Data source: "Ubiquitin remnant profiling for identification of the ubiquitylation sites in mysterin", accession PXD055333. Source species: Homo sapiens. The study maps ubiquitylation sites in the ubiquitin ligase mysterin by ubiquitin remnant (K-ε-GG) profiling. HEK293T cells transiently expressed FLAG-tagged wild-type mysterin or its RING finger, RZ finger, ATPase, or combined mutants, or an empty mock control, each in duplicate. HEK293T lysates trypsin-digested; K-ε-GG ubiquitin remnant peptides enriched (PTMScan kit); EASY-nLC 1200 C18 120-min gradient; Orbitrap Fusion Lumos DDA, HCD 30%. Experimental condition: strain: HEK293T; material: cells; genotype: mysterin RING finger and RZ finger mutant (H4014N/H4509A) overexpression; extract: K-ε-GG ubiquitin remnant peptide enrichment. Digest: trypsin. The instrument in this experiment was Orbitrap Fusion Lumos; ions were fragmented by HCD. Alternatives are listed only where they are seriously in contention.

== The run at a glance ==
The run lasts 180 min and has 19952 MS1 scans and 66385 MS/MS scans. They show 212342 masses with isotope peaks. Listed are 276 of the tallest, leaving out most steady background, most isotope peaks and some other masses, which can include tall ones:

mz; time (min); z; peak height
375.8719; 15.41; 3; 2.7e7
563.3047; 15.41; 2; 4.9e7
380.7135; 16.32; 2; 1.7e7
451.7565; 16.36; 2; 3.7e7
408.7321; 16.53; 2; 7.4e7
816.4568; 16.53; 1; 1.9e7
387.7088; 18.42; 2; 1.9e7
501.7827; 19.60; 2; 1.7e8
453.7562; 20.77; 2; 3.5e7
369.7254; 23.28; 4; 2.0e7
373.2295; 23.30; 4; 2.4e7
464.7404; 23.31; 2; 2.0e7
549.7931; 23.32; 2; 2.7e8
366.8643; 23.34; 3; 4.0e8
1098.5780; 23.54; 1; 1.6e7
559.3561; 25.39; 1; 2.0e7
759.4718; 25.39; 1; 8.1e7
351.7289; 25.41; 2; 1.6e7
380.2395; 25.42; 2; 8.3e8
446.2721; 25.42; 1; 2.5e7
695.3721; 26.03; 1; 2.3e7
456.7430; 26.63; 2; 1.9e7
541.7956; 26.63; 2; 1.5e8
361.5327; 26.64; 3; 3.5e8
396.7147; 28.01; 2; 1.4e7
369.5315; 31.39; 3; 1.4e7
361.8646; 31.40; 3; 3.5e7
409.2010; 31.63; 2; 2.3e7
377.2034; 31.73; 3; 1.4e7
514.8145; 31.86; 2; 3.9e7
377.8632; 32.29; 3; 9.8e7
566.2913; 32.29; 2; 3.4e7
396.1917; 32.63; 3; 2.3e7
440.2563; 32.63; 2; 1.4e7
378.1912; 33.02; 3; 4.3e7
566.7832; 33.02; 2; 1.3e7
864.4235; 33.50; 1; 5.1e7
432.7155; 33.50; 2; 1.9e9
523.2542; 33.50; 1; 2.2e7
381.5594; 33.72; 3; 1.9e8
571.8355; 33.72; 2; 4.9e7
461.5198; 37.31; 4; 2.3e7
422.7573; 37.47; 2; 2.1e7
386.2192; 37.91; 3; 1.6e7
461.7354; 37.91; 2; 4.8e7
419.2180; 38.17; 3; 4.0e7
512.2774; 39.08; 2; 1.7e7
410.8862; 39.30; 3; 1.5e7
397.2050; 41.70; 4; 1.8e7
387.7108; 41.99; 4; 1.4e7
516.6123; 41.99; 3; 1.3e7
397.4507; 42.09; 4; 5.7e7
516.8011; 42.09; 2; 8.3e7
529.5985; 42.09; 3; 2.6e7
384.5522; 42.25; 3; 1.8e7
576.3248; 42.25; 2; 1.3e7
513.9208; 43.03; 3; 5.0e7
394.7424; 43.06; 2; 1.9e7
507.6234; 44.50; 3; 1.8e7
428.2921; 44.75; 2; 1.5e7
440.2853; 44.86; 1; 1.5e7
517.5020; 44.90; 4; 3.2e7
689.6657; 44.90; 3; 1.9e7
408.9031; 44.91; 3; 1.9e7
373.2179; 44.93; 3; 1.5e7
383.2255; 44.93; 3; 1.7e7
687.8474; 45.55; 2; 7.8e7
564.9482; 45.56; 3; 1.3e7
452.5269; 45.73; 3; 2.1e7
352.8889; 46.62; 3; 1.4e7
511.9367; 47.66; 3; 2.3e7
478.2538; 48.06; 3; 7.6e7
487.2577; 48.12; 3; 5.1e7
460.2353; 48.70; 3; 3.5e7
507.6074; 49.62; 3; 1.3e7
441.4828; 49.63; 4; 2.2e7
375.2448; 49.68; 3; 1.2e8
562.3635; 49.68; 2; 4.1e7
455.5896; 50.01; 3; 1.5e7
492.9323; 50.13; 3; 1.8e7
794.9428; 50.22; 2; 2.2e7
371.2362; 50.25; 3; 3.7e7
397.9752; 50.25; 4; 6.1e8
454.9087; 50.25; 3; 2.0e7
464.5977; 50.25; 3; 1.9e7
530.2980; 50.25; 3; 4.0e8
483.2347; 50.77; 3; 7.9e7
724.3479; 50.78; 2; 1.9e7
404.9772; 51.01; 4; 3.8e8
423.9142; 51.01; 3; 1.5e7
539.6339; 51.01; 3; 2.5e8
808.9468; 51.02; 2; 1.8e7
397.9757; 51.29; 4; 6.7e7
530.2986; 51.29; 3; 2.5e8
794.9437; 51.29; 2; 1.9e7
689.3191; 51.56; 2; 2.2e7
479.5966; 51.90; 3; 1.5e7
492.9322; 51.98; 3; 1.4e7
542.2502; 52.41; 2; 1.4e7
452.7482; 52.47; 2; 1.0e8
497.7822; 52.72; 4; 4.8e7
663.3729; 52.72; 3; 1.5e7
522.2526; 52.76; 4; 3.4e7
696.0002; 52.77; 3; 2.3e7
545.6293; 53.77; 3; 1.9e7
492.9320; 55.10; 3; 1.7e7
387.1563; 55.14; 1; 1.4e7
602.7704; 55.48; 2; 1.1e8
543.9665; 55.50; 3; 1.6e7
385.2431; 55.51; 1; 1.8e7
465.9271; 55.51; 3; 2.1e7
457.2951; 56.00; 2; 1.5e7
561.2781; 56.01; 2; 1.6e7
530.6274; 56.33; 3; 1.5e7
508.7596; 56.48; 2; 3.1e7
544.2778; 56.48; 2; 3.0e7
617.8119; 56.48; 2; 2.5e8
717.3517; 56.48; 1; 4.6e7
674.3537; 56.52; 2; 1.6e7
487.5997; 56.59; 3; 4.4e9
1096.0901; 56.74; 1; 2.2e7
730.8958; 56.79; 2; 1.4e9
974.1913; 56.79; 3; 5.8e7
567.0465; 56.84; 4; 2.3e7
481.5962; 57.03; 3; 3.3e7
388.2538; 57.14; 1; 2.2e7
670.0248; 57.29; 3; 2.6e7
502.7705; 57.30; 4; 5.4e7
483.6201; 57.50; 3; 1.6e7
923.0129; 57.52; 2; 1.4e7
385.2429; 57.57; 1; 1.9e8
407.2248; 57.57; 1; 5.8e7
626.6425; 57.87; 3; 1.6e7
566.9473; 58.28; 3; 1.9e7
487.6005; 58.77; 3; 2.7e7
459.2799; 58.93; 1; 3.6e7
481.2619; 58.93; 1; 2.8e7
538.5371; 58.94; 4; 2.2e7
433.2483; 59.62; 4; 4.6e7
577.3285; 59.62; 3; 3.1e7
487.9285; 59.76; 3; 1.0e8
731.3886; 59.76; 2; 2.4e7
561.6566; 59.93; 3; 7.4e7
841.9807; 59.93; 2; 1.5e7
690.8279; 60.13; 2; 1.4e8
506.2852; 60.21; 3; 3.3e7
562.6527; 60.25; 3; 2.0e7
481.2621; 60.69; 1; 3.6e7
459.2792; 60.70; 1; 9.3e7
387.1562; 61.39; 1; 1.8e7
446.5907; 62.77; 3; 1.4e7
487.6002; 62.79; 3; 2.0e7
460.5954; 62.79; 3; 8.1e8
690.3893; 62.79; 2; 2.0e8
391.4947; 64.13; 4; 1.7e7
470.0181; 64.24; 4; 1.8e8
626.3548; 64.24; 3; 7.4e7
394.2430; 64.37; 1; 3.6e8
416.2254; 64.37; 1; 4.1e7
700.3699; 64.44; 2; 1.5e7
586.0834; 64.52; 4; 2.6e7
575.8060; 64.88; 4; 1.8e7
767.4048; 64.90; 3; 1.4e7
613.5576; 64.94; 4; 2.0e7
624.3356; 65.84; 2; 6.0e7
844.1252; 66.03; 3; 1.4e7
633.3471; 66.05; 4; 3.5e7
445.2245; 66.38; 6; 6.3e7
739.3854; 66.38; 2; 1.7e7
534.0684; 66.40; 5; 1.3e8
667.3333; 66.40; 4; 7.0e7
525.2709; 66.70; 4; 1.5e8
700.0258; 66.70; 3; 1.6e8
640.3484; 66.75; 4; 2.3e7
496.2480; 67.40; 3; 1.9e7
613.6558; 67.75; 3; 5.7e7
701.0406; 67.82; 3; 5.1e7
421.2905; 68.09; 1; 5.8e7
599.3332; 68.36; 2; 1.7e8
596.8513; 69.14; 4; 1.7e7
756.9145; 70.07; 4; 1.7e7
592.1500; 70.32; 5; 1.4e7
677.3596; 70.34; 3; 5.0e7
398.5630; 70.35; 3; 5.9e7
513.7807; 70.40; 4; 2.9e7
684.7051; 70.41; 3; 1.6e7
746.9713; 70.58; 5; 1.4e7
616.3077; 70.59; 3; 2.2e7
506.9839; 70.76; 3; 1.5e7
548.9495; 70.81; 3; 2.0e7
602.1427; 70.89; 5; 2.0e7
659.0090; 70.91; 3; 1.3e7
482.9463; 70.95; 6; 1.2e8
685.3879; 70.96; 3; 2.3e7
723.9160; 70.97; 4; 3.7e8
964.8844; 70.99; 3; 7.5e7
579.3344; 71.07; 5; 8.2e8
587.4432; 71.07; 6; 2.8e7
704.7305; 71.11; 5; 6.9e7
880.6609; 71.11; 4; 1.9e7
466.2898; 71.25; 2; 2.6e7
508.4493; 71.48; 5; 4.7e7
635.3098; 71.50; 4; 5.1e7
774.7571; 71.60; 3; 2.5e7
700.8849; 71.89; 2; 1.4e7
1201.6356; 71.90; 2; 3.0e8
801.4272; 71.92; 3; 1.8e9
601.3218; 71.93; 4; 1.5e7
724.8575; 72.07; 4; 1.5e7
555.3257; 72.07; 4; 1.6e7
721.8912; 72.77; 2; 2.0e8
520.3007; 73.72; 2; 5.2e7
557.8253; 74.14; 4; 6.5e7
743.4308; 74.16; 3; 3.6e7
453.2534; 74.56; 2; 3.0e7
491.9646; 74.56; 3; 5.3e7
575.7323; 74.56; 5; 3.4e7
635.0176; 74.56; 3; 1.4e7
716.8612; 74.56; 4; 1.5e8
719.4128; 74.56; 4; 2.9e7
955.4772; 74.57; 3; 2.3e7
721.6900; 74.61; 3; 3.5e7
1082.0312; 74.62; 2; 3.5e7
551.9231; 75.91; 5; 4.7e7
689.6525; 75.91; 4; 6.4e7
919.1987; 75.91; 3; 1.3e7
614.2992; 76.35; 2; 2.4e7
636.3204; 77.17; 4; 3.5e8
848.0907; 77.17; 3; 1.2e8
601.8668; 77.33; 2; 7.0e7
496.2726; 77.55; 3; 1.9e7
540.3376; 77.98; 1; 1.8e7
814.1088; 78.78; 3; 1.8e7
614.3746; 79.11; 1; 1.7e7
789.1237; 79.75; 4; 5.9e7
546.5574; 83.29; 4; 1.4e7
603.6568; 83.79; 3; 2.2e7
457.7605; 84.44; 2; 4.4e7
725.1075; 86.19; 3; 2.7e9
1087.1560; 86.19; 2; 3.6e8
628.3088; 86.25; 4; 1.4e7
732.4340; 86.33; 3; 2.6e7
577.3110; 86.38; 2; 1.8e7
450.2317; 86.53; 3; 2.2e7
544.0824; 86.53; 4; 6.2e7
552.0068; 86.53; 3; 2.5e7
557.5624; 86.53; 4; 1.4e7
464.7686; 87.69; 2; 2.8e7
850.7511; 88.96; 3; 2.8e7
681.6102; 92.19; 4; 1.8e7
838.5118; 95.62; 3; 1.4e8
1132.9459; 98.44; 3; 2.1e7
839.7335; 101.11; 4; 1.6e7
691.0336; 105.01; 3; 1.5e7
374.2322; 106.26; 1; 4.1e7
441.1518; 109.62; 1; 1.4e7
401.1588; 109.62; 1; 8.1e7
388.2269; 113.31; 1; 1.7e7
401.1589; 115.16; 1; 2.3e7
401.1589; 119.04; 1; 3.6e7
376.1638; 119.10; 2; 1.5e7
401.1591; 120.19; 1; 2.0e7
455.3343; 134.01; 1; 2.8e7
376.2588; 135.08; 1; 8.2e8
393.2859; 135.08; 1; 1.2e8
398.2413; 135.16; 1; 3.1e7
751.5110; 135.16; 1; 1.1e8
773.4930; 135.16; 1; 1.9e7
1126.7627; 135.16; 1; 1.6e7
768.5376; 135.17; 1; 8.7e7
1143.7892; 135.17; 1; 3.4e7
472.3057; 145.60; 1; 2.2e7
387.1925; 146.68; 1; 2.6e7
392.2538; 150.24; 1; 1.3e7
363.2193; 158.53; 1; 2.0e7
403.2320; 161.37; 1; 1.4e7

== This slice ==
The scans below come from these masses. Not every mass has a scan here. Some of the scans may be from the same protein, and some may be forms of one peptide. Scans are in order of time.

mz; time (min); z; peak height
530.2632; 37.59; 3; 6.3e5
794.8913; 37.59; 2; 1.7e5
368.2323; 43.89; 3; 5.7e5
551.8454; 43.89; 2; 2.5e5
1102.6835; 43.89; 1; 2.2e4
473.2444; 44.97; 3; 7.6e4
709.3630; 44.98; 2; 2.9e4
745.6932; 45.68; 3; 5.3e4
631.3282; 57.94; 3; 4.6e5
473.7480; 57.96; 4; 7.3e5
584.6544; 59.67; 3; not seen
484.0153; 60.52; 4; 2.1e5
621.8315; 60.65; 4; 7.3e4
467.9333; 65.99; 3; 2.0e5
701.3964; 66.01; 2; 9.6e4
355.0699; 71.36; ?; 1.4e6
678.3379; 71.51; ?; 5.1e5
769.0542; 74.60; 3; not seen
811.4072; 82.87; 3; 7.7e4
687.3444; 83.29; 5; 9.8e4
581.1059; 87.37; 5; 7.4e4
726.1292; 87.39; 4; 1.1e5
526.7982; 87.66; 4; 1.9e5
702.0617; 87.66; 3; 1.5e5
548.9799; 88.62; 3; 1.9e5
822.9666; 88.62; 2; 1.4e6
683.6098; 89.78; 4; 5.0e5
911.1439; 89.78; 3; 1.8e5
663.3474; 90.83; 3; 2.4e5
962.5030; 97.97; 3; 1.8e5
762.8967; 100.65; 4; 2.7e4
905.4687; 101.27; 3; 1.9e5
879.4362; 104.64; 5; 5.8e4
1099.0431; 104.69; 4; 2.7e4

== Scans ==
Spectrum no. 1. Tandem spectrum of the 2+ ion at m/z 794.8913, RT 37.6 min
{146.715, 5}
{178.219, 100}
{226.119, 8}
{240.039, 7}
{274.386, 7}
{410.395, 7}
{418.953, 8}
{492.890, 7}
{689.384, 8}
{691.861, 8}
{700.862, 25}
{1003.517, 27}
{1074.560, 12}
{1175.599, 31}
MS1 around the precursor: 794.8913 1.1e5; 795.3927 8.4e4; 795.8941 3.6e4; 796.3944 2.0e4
Peak assignments:
689.38,y5
1003.52,y9
1074.56,y10
1175.60,y11
700.86,y14^2
691.86,y14-H2O^2
226.12,internal-PGA
Rank 1: MGPGATAGGAEK[GG]SNVK
Reliability: 0.85
Not ruled out: MGPGATAGGAEKSNVK[GG] [0.05]
Source protein: Ras-related protein Rab-1A (RAB1A, P62820)

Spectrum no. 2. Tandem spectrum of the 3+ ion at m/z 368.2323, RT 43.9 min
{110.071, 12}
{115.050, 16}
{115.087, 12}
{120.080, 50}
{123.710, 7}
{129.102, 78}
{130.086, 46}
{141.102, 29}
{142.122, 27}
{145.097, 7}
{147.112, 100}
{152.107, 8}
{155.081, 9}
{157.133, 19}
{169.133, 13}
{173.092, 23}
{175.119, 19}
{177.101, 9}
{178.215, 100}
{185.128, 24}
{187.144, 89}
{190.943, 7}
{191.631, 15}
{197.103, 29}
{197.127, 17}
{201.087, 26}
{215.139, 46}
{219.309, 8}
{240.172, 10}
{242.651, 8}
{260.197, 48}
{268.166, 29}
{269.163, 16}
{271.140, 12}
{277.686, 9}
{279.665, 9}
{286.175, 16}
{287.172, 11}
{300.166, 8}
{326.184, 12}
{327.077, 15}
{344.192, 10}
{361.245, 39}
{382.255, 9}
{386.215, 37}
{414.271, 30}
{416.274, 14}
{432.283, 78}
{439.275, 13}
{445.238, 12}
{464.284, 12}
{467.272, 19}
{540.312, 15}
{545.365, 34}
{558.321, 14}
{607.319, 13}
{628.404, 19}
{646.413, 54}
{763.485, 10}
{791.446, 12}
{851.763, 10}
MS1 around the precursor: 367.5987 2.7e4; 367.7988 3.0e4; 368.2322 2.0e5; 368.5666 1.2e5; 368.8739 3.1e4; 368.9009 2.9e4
Peak assignments:
147.11,y1
260.20,y2
361.25,y3
432.28,y4
545.37,y5
646.41,y6
215.14,b2
558.32,b4
279.67,b4^2
129.10,y1-H2O
130.09,y1-NH3
414.27,y4-H2O
628.40,y6-H2O
197.13,b2-H2O
540.31,b4-H2O
187.14,a2
145.10,internal-AT-CO
155.08,internal-AT-H2O
157.13,internal-LA-CO
173.09,internal-AT
185.13,internal-LA
268.17,internal-TLA-H2O
286.18,internal-TLA
326.18,internal-TK[GG]-H2O
344.19,internal-TK[GG]
445.24,internal-TK[GG]T
Rank 1: LTK[GG]TLATIK
Reliability: 0.99
Source protein: 26S proteasome non-ATPase regulatory subunit 12 (PSMD12, O00232)

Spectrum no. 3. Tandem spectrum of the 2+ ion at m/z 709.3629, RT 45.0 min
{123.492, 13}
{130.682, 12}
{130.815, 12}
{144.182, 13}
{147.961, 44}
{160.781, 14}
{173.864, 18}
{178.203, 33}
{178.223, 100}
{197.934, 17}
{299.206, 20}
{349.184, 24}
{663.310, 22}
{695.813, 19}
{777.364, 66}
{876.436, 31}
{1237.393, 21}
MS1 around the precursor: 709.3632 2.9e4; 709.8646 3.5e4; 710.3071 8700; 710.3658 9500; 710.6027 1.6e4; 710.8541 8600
Peak assignments:
663.31,y5
777.36,y6
876.44,y7
Rank 1: LADK[GG]VNSSWQR
Reliability: 0.90
Source protein: Pyridoxal phosphate homeostasis protein (PLPBP, O94903)

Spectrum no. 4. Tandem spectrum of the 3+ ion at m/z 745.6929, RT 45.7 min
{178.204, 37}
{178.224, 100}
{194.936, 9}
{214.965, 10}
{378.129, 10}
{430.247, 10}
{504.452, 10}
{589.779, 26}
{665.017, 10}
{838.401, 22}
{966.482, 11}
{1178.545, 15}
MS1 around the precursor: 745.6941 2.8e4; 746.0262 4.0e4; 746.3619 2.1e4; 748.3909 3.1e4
Peak assignments:
430.25,y4
838.40,y8
966.48,y9
1178.55,y11
589.78,y11^2
Rank 1: AQLK[GG]SEAAGSPDQGSTYSPAR
Reliability: 0.60
Source protein: Chloride channel CLIC-like protein 1 (CLCC1, Q96S66), if the peptide is right

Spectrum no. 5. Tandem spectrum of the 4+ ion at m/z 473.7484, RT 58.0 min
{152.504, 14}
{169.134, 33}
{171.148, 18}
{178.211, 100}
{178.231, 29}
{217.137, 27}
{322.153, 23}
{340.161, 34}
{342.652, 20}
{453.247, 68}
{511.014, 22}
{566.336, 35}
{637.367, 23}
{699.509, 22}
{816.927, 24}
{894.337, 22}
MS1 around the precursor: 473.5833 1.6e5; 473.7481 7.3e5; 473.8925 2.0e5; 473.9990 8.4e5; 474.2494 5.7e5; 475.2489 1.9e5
Peak assignments:
340.16,b3
453.25,b4
566.34,b5
637.37,b6
816.93,b13^2
322.15,b3-H2O
Rank 1: TTHLIAK[GG]EEMIHNLQ
Reliability: 0.90
Source protein: 26S proteasome non-ATPase regulatory subunit 12 (PSMD12, O00232)

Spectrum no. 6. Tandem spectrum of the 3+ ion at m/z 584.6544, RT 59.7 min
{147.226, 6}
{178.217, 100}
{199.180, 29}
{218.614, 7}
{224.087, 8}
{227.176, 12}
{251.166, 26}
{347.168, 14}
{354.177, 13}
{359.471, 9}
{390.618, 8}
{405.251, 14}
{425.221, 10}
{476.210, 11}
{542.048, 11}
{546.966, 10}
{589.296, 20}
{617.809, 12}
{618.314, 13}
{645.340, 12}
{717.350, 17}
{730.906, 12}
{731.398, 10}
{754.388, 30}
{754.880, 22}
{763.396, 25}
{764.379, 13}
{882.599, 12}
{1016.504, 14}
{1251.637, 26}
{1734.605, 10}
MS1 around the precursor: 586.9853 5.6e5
Peak assignments: no ion series assigned
Rank 1: no reliable match

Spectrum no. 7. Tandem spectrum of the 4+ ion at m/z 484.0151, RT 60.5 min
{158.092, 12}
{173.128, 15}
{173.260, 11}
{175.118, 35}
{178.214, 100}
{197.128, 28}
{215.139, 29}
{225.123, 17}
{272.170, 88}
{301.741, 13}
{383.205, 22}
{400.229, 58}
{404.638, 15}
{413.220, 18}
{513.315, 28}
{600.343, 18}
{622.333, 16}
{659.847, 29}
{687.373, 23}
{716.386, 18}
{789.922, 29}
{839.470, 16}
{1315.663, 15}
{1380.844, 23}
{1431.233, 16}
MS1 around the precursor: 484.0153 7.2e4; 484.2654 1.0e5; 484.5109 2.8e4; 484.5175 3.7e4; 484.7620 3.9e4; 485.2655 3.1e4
Peak assignments:
175.12,y1
272.17,y2
400.23,y3
513.32,y4
600.34,y5
687.37,y6
158.09,y1-NH3
383.21,y3-NH3
225.12,b2-H2O
215.14,a2
Rank 1: EIEVKK[GG]EYLSSLQPR
Reliability: 0.45
Not ruled out: EIEVK[GG]KEYLSSLQPR [0.40]
Source protein: THO complex subunit 5 (THOC5, Q13769)

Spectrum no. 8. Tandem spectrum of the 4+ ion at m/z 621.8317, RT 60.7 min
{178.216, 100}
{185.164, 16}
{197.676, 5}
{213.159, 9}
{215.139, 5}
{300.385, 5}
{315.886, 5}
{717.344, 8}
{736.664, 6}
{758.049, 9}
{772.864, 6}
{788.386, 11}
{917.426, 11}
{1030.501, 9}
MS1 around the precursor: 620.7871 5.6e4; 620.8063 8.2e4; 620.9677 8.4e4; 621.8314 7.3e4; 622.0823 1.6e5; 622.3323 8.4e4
Peak assignments:
717.34,y6
788.39,y7
917.43,y8
1030.50,y9
758.05,y20^3
213.16,b2
185.16,a2
Rank 1: LVAVSK[GG]TKPADMVIEAYGHGQR
Reliability: 0.30
Not ruled out: LVAVSKTK[GG]PADMVIEAYGHGQR [0.30]
Source protein: Pyridoxal phosphate homeostasis protein (PLPBP, O94903), if the peptide is right

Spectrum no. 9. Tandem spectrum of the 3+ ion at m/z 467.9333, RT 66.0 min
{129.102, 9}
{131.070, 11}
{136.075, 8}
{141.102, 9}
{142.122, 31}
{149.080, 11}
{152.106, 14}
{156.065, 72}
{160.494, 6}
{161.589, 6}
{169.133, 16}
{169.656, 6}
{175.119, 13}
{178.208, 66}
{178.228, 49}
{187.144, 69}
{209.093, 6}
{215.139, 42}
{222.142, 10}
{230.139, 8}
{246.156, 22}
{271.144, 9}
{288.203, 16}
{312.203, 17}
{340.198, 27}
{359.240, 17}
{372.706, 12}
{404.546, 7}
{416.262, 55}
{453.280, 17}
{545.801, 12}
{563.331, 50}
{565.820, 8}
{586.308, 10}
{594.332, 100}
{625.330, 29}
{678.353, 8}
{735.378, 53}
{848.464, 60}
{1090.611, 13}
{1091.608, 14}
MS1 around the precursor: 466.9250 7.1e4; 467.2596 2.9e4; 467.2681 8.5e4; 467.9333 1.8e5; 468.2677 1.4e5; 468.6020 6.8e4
Peak assignments:
175.12,y1
246.16,y2
359.24,y3
416.26,y4
563.33,y5
678.35,y6
735.38,y7
848.46,y8
1090.61,y9
545.80,y9^2
594.33,y10^2
215.14,b2
187.14,a2
312.20,internal-PK[GG]-CO
340.20,internal-PK[GG]
453.28,internal-PK[GG]L
625.33,internal-PK[GG]LGD
1091.61,y9 13C
Rank 1: LTPK[GG]LGDFGLAR
Reliability: 0.99
Source protein: Interleukin-1 receptor-associated kinase 1 (IRAK1, P51617)

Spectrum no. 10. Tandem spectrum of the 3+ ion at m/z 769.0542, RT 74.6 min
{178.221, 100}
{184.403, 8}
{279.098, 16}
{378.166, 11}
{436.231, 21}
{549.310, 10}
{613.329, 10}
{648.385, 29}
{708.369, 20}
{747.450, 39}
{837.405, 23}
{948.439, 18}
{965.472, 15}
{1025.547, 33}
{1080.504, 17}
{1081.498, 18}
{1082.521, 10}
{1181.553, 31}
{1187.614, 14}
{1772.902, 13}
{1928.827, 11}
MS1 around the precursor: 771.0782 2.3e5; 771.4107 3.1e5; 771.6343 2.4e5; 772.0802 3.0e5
Peak assignments:
708.37,y6
837.41,y7
965.47,y8
1080.50,y9
1181.55,y10
436.23,b5
549.31,b6
648.39,b7
747.45,b8
1025.55,b10
613.33,b12^2
948.44,y8-NH3
279.10,internal-YD
378.17,internal-VYD
1081.50,y9 13C
Rank 1: GAHGIIVVYDVTDQESFNNVK
Reliability: 0.99
Source protein: Ras-related protein Rab-1A (RAB1A, P62820)

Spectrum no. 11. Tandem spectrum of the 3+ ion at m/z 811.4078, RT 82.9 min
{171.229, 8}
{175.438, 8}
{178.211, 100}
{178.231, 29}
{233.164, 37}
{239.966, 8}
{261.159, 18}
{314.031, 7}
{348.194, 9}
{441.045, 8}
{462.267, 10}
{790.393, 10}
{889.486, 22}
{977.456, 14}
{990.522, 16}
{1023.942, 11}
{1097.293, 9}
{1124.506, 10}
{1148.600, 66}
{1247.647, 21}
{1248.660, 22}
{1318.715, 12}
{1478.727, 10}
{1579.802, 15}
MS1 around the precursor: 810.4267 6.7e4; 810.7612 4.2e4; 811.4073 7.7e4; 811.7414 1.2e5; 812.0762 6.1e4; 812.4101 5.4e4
Peak assignments:
462.27,y4
889.49,y7
990.52,y8
1148.60,y10
1247.65,y11
1318.72,y12
1478.73,y13
1579.80,y14
790.39,y14^2
261.16,b2
348.19,b3
977.46,b17-NH3^2
233.16,a2
1248.66,y11 13C
Rank 1: FLSFMNLTC[Carbamidomethyl]AVGTTGQK[GG]SISR
Reliability: 0.99
Source protein: Wings apart-like protein homolog (WAPL, Q7Z5K2)

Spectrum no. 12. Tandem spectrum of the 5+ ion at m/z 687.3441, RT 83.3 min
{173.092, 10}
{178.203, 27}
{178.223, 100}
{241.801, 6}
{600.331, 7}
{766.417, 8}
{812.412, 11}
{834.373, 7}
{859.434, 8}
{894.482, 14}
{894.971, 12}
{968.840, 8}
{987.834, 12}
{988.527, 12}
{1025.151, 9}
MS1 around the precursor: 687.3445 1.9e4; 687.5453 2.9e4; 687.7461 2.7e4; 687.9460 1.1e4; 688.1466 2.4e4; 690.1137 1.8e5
Peak assignments:
812.41,y7
859.43,y15^2
988.53,b17^2
894.48,y8-NH3
Rank 1: K[GG]NGTC[Carbamidomethyl]C[Carbamidomethyl]IADLGLAVKFISDTNEVDIPPNTR
Reliability: 0.35
Not ruled out: KNGTC[Carbamidomethyl]C[Carbamidomethyl]IADLGLAVK[GG]FISDTNEVDIPPNTR [0.20]
Source protein: Bone morphogenetic protein receptor type-1B (BMPR1B, O00238), if the peptide is right

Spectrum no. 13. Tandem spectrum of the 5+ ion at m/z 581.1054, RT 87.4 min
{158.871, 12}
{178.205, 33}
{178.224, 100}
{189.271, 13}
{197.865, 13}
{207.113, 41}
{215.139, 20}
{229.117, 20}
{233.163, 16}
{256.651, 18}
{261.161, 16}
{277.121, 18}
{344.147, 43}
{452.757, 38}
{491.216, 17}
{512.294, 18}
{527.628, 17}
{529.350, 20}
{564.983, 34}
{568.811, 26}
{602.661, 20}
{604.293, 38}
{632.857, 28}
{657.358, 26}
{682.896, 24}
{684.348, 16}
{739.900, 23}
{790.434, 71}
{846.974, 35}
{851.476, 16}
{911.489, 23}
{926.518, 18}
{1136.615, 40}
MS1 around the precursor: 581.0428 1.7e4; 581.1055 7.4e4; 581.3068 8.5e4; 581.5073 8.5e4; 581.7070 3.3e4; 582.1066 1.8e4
Peak assignments:
512.29,y4
256.65,y4^2
684.35,y6
1136.62,y9
568.81,y9^2
632.86,y10^2
739.90,y12^2
790.43,y13^2
846.97,y14^2
564.98,y14^3
911.49,y15^2
229.12,b2
344.15,b3
604.29,b5
215.14,internal-IT
233.16,internal-LF-CO
261.16,internal-LF
491.22,internal-DDLF
Rank 1: LDDLFLESFEITDVKPLK[GG]GDHLSR
Reliability: 0.90
Source protein: RNA-binding protein PNO1 (PNO1, Q9NRX1)

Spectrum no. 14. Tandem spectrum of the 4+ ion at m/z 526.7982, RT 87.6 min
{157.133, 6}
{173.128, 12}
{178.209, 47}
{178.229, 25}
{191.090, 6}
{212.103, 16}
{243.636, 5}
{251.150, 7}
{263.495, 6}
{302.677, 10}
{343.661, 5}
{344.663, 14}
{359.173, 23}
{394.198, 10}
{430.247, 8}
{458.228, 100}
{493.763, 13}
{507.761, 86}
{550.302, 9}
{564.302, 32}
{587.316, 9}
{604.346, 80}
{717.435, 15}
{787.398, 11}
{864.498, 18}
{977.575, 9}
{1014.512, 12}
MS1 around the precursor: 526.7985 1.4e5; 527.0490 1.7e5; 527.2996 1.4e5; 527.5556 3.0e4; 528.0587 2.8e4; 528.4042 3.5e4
Peak assignments:
604.35,y5
302.68,y5^2
717.44,y6
864.50,y7
977.58,y8
251.15,b2
344.66,b6^2
787.40,b7
394.20,b7^2
458.23,b8^2
1014.51,b9
507.76,b9^2
564.30,b10^2
587.32,y5-NH3
212.10,internal-PN
359.17,internal-PNF
Rank 1: HLANHDVQVILFLPNFVK
Reliability: 0.99
Source protein: Enhancer of mRNA-decapping protein 3 (EDC3, Q96F86)

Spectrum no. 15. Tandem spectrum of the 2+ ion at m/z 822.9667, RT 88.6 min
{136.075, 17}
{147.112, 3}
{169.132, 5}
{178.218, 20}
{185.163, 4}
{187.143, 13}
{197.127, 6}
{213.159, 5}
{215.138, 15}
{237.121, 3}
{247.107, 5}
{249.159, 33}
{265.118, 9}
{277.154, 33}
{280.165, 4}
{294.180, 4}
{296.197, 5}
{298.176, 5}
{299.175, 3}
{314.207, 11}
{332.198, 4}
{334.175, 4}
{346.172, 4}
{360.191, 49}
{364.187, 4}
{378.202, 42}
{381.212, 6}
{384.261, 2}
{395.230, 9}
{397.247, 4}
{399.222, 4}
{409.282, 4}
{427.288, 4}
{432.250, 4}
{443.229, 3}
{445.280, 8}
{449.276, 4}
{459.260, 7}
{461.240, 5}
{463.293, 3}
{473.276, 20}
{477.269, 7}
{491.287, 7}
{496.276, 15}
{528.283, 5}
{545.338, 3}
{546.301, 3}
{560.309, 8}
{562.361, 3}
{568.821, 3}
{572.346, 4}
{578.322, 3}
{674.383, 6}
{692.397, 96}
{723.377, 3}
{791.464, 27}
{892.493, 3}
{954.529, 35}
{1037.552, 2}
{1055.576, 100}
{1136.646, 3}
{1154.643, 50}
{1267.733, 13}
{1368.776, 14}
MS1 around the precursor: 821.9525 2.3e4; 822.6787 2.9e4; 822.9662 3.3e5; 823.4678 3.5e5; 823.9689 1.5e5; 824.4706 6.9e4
Peak assignments:
147.11,y1
294.18,y2
395.23,y3
496.28,y4
692.40,y6
791.46,y7
954.53,y8
1055.58,y9
1154.64,y10
1267.73,y11
1368.78,y12
277.15,b2
378.20,b3
491.29,b4
578.32,y5-NH3
674.38,y6-H2O
568.82,y10-H2O^2
360.19,b3-H2O
473.28,b4-H2O
572.35,b5-H2O
249.16,a2
463.29,a4
169.13,internal-VP-CO
185.16,internal-LV-CO
187.14,internal-TL-CO
197.13,internal-VP
213.16,internal-LV
215.14,internal-TL
237.12,internal-YT-CO
247.11,internal-YT-H2O
265.12,internal-YT
280.17,internal-PVT-H2O
296.20,internal-VPV
298.18,internal-PVT
314.21,internal-TLV
364.19,internal-VTY
397.25,internal-VPVT
399.22,internal-PVTT
459.26,internal-YVPV
461.24,internal-TYVP
477.27,internal-YTLV
136.08,imm Y
Rank 1: LYTLVTYVPVTTFK
Reliability: 0.99
Source protein: Large ribosomal subunit protein eL31 (RPL31, P62899)

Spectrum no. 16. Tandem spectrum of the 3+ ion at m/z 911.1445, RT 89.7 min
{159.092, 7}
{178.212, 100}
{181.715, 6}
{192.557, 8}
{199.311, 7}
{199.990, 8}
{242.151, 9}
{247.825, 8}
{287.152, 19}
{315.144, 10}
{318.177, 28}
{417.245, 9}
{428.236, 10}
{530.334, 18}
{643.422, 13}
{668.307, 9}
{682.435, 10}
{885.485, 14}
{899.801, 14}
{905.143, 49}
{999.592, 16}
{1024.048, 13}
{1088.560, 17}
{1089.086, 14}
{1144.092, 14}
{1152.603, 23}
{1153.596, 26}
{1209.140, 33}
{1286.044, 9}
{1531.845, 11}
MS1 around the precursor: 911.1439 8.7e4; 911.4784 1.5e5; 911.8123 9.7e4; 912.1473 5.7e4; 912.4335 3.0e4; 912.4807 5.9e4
Peak assignments:
318.18,y3
417.25,y4
530.33,y5
643.42,y6
999.59,y8
1024.05,y17^2
1088.56,y18^2
1152.60,y19^2
1209.14,y20^2
315.14,b2
1144.09,y19-NH3^2
668.31,b5-NH3
287.15,a2
905.14,parent-H2O^3
242.15,internal-LQ
159.09,imm W
Rank 1: QWLQEIDRYASENVNK[GG]LLVGNK
Reliability: 0.90
Source protein: Ras-related protein Rab-1A (RAB1A, P62820) (or a close relative)

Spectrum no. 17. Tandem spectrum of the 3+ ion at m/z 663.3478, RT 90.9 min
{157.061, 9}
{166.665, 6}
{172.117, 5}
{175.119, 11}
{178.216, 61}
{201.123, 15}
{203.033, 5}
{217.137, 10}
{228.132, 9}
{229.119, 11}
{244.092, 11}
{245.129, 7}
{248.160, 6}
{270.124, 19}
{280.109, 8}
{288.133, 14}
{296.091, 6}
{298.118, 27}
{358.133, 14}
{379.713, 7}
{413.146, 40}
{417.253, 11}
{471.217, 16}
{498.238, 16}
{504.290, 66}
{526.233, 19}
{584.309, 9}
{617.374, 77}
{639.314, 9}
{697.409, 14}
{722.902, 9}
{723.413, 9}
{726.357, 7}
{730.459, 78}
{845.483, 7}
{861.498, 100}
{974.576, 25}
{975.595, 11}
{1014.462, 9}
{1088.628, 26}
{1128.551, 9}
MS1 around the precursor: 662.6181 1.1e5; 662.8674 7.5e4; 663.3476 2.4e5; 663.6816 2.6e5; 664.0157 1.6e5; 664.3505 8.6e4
Peak assignments:
175.12,y1
417.25,y2
504.29,y3
617.37,y4
730.46,y5
861.50,y6
974.58,y7
1088.63,y8
722.90,y11^2
1014.46,b8
298.12,b2-H2O
413.15,b3-H2O
526.23,b4-H2O
639.31,b5-H2O
288.13,a2
201.12,internal-LS
228.13,internal-LN
229.12,internal-DL
244.09,internal-NE
471.22,internal-LNEN
Rank 1: EWDLLNENIMLLSK[GG]R
Reliability: 0.99
Source protein: 26S proteasome non-ATPase regulatory subunit 12 (PSMD12, O00232)

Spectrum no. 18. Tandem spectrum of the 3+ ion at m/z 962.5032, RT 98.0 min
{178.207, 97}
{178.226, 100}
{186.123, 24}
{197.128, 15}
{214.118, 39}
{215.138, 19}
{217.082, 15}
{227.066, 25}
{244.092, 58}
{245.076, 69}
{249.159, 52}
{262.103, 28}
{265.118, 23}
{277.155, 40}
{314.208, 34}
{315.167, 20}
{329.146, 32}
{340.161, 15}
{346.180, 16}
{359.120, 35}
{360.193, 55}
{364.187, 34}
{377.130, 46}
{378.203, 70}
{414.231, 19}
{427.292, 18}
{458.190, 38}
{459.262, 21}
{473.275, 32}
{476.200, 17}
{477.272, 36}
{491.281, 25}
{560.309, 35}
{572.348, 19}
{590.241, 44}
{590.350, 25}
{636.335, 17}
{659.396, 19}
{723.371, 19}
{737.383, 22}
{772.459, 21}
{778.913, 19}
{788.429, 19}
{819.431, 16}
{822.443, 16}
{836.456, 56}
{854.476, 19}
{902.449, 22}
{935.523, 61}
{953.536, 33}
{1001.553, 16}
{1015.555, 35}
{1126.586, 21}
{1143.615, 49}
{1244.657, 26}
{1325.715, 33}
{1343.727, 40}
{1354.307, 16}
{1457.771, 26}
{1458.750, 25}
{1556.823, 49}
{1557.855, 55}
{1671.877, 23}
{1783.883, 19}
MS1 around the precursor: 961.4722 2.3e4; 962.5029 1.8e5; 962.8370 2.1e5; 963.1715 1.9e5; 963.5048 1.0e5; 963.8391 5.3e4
Against scan 15, this peptide measures about 1240.57 Da heavier. The peaks in common include scan 15's b2, b3 and b4.
Peak assignments:
262.10,y2
377.13,y3
476.20,y4
590.24,y5
277.16,b2
378.20,b3
491.28,b4
590.35,b5
854.48,b7
953.54,b8
244.09,y2-H2O
245.08,y2-NH3
359.12,y3-H2O
458.19,y4-H2O
360.19,b3-H2O
473.28,b4-H2O
572.35,b5-H2O
836.46,b7-H2O
935.52,b8-H2O
249.16,a2
314.21,internal-TLV
315.17,internal-TVN
329.15,internal-NVD
364.19,internal-VTY
459.26,internal-YVPV
477.27,internal-YTLV
788.43,internal-PVTTFK[GG]
Rank 1: LYTLVTYVPVTTFK[GG]NLQTVNVDEN
Reliability: 0.90
Source protein: Large ribosomal subunit protein eL31 (RPL31, P62899)

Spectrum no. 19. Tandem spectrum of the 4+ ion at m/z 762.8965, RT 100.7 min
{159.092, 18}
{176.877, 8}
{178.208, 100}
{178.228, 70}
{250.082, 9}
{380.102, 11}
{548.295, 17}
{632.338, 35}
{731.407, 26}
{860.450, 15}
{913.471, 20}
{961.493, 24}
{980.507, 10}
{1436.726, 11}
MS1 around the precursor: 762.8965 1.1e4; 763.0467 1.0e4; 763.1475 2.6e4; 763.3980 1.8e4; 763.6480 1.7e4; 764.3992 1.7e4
Peak assignments:
632.34,y5
731.41,y6
860.45,y7
961.49,y8
1436.73,y12
913.47,b8
159.09,imm W
Rank 1: LKENADLEWTAVK[GG]QSFLTEVEQLSR
Reliability: 0.80
Not ruled out: LK[GG]ENADLEWTAVKQSFLTEVEQLSR [0.10]
Source protein: Interleukin-1 receptor-associated kinase 1 (IRAK1, P51617)

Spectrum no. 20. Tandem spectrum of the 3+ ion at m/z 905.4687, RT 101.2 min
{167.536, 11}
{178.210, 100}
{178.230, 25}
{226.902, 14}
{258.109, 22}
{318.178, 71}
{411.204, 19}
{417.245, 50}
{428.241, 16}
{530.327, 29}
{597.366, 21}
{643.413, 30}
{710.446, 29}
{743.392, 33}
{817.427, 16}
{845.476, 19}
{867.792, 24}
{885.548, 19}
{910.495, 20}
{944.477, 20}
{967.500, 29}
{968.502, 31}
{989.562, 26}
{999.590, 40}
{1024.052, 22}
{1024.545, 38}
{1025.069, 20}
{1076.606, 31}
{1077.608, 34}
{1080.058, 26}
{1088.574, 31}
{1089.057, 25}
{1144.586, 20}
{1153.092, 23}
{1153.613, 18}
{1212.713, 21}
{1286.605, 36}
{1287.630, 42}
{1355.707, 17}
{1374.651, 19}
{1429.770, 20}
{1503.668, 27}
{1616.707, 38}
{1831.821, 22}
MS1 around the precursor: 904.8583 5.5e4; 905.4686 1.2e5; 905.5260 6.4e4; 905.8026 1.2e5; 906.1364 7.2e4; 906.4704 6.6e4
Compared with scan 16, the neutral mass is about 17.03 Da lighter. Recurring here: that scan's y3, y4, y5, y6, y8, y17^2 and y18^2.
Peak assignments:
318.18,y3
417.25,y4
530.33,y5
643.41,y6
885.55,y7
999.59,y8
1212.71,y10
967.50,y16^2
1024.05,y17^2
1088.57,y18^2
411.20,b3
1286.61,b10
1616.71,b13
1080.06,y18-NH3^2
1024.55,y17^2 13C
Rank 1: [Gln->pyro-Glu]-QWLQEIDRYASENVNK[GG]LLVGNK
Reliability: 0.99
Source protein: Ras-related protein Rab-1A (RAB1A, P62820) (or a close relative)

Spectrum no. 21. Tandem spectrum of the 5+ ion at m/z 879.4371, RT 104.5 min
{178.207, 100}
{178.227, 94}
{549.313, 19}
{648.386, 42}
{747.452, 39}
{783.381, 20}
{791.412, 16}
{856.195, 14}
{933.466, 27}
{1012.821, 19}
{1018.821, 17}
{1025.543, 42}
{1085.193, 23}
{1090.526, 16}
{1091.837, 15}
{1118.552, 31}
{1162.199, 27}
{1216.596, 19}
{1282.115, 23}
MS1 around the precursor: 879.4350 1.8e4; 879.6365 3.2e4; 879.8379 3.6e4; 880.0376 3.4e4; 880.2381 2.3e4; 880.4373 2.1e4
Relative to scan 10, this peptide measures about 2088.01 Da heavier. Recurring here: that scan's b6, b7, b8 and b10.
Peak assignments:
783.38,y13^2
1090.53,y26^3
549.31,b6
648.39,b7
747.45,b8
1025.54,b10
Rank 1: GAHGIIVVYDVTDQESFNNVK[GG]QWLQEIDRYASENVNK
Reliability: 0.60
Source protein: Ras-related protein Rab-1A (RAB1A, P62820), if the peptide is right

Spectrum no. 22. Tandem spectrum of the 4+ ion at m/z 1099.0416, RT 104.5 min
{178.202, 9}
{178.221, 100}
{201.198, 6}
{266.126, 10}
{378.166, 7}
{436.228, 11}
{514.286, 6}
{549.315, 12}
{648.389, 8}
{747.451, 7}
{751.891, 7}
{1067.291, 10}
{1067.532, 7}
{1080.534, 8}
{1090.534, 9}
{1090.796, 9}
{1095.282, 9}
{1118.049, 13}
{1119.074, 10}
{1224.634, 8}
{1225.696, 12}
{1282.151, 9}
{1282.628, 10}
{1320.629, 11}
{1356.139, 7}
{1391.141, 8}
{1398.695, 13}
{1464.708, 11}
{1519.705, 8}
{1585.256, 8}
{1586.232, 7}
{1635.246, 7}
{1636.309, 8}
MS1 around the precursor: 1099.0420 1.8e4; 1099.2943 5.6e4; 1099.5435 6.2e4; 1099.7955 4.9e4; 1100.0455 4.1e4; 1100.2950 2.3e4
Relative to scan 10, the neutral mass is about 2088.00 Da heavier. Shared peaks include scan 10's b5, b6, b7 and b8.
Peak assignments:
1080.53,y9
1118.05,y17^2
1224.63,y19^2
1398.70,y22^2
1635.25,y26^2
1090.53,y26^3
266.13,b3
436.23,b5
549.32,b6
648.39,b7
747.45,b8
378.17,internal-VYD
Rank 1: GAHGIIVVYDVTDQESFNNVK[GG]QWLQEIDRYASENVNK
Reliability: 0.90
Source protein: Ras-related protein Rab-1A (RAB1A, P62820)

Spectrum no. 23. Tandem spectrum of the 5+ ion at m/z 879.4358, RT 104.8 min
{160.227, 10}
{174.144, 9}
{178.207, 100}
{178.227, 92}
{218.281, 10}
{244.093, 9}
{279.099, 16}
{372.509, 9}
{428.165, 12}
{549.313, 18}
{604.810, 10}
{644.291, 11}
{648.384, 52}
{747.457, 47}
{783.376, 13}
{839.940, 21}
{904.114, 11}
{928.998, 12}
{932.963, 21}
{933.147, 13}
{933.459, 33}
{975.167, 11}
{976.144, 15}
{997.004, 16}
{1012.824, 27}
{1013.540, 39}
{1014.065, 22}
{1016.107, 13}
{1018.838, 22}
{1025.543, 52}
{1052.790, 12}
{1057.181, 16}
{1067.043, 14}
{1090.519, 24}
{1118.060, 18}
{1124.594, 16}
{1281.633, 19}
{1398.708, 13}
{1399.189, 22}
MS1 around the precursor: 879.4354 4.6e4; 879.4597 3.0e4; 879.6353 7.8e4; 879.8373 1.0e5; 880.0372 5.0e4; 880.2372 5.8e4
Same neutral mass as scan 22, at another charge and at about the same time. Shared peaks include scan 22's b6, b7, b8, y17^2, y22^2 and y26^3.
Peak assignments:
783.38,y13^2
839.94,y14^2
932.96,y15^2
997.00,y16^2
1118.06,y17^2
1281.63,y20^2
1398.71,y22^2
1090.52,y26^3
549.31,b6
648.38,b7
747.46,b8
1025.54,b10
1124.59,b11
933.46,y15^2 13C
Rank 1: GAHGIIVVYDVTDQESFNNVK[GG]QWLQEIDRYASENVNK
Reliability: 0.90
Source protein: Ras-related protein Rab-1A (RAB1A, P62820)

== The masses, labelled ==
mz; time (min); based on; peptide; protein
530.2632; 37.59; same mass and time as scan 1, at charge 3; MGPGATAGGAEK[GG]SNVK (site uncertain); RAB1A
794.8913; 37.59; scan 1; MGPGATAGGAEK[GG]SNVK (site uncertain); RAB1A
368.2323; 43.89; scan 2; LTK[GG]TLATIK; PSMD12
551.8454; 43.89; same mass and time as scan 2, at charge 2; LTK[GG]TLATIK; PSMD12
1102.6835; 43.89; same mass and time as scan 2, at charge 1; LTK[GG]TLATIK; PSMD12
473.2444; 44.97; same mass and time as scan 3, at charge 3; LADK[GG]VNSSWQR; PLPBP
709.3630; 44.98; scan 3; LADK[GG]VNSSWQR; PLPBP
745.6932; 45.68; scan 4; AQLK[GG]SEAAGSPDQGSTYSPAR (uncertain); CLCC1, if the peptide is right
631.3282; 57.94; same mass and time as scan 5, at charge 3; TTHLIAK[GG]EEMIHNLQ; PSMD12
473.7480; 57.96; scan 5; TTHLIAK[GG]EEMIHNLQ; PSMD12
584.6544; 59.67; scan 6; unassigned; -
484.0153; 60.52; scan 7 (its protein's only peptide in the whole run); EIEVKK[GG]EYLSSLQPR (site uncertain); THOC5 (rests on one peptide)
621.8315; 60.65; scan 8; LVAVSK[GG]TKPADMVIEAYGHGQR (only a guess); PLPBP, if the peptide is right
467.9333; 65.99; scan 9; LTPK[GG]LGDFGLAR; IRAK1
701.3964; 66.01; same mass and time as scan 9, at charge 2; LTPK[GG]LGDFGLAR; IRAK1
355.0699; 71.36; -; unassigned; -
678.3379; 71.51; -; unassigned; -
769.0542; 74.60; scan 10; GAHGIIVVYDVTDQESFNNVK; RAB1A
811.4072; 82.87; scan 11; FLSFMNLTC[Carbamidomethyl]AVGTTGQK[GG]SISR; WAPL
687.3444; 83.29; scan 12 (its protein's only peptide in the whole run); K[GG]NGTC[Carbamidomethyl]C[Carbamidomethyl]IADLGLAVKFISDTNEVDIPPNTR (only a guess); BMPR1B, if the peptide is right (rests on one peptide)
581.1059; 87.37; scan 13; LDDLFLESFEITDVKPLK[GG]GDHLSR; PNO1
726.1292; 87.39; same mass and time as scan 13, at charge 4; LDDLFLESFEITDVKPLK[GG]GDHLSR; PNO1
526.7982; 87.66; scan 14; HLANHDVQVILFLPNFVK; EDC3
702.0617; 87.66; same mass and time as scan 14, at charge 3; HLANHDVQVILFLPNFVK; EDC3
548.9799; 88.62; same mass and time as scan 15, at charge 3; LYTLVTYVPVTTFK; RPL31
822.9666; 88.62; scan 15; LYTLVTYVPVTTFK; RPL31
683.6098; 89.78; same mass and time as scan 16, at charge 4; QWLQEIDRYASENVNK[GG]LLVGNK; RAB1A (or a close relative)
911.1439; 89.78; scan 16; QWLQEIDRYASENVNK[GG]LLVGNK; RAB1A (or a close relative)
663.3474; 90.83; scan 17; EWDLLNENIMLLSK[GG]R; PSMD12
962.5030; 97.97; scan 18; LYTLVTYVPVTTFK[GG]NLQTVNVDEN; RPL31
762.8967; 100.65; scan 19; LKENADLEWTAVK[GG]QSFLTEVEQLSR (site uncertain); IRAK1
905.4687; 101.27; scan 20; [Gln->pyro-Glu]-QWLQEIDRYASENVNK[GG]LLVGNK; RAB1A (or a close relative)
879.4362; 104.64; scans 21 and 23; GAHGIIVVYDVTDQESFNNVK[GG]QWLQEIDRYASENVNK; RAB1A
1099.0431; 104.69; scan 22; GAHGIIVVYDVTDQESFNNVK[GG]QWLQEIDRYASENVNK; RAB1A

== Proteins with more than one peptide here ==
- Scans 1, 10, 16, 20, 22 and 23: 4 peptides of Ras-related protein Rab-1A (RAB1A, P62820). These scans cover residues 83-125 and 176-191 of its 205 residues. 1 of the peptides could also come from a close relative. Scan 21 may belong here too.
- Scans 2, 5 and 17: 3 peptides of 26S proteasome non-ATPase regulatory subunit 12 (PSMD12, O00232). These scans cover residues 79-93, 145-153 and 442-456 of its 456 residues.
- Scans 9 and 19: 2 peptides of Interleukin-1 receptor-associated kinase 1 (IRAK1, P51617). These scans cover residues 241-265 and 352-363 of its 712 residues.
- Scans 15 and 18: 2 peptides of Large ribosomal subunit protein eL31 (RPL31, P62899). These scans cover residues 102-125 of its 125 residues.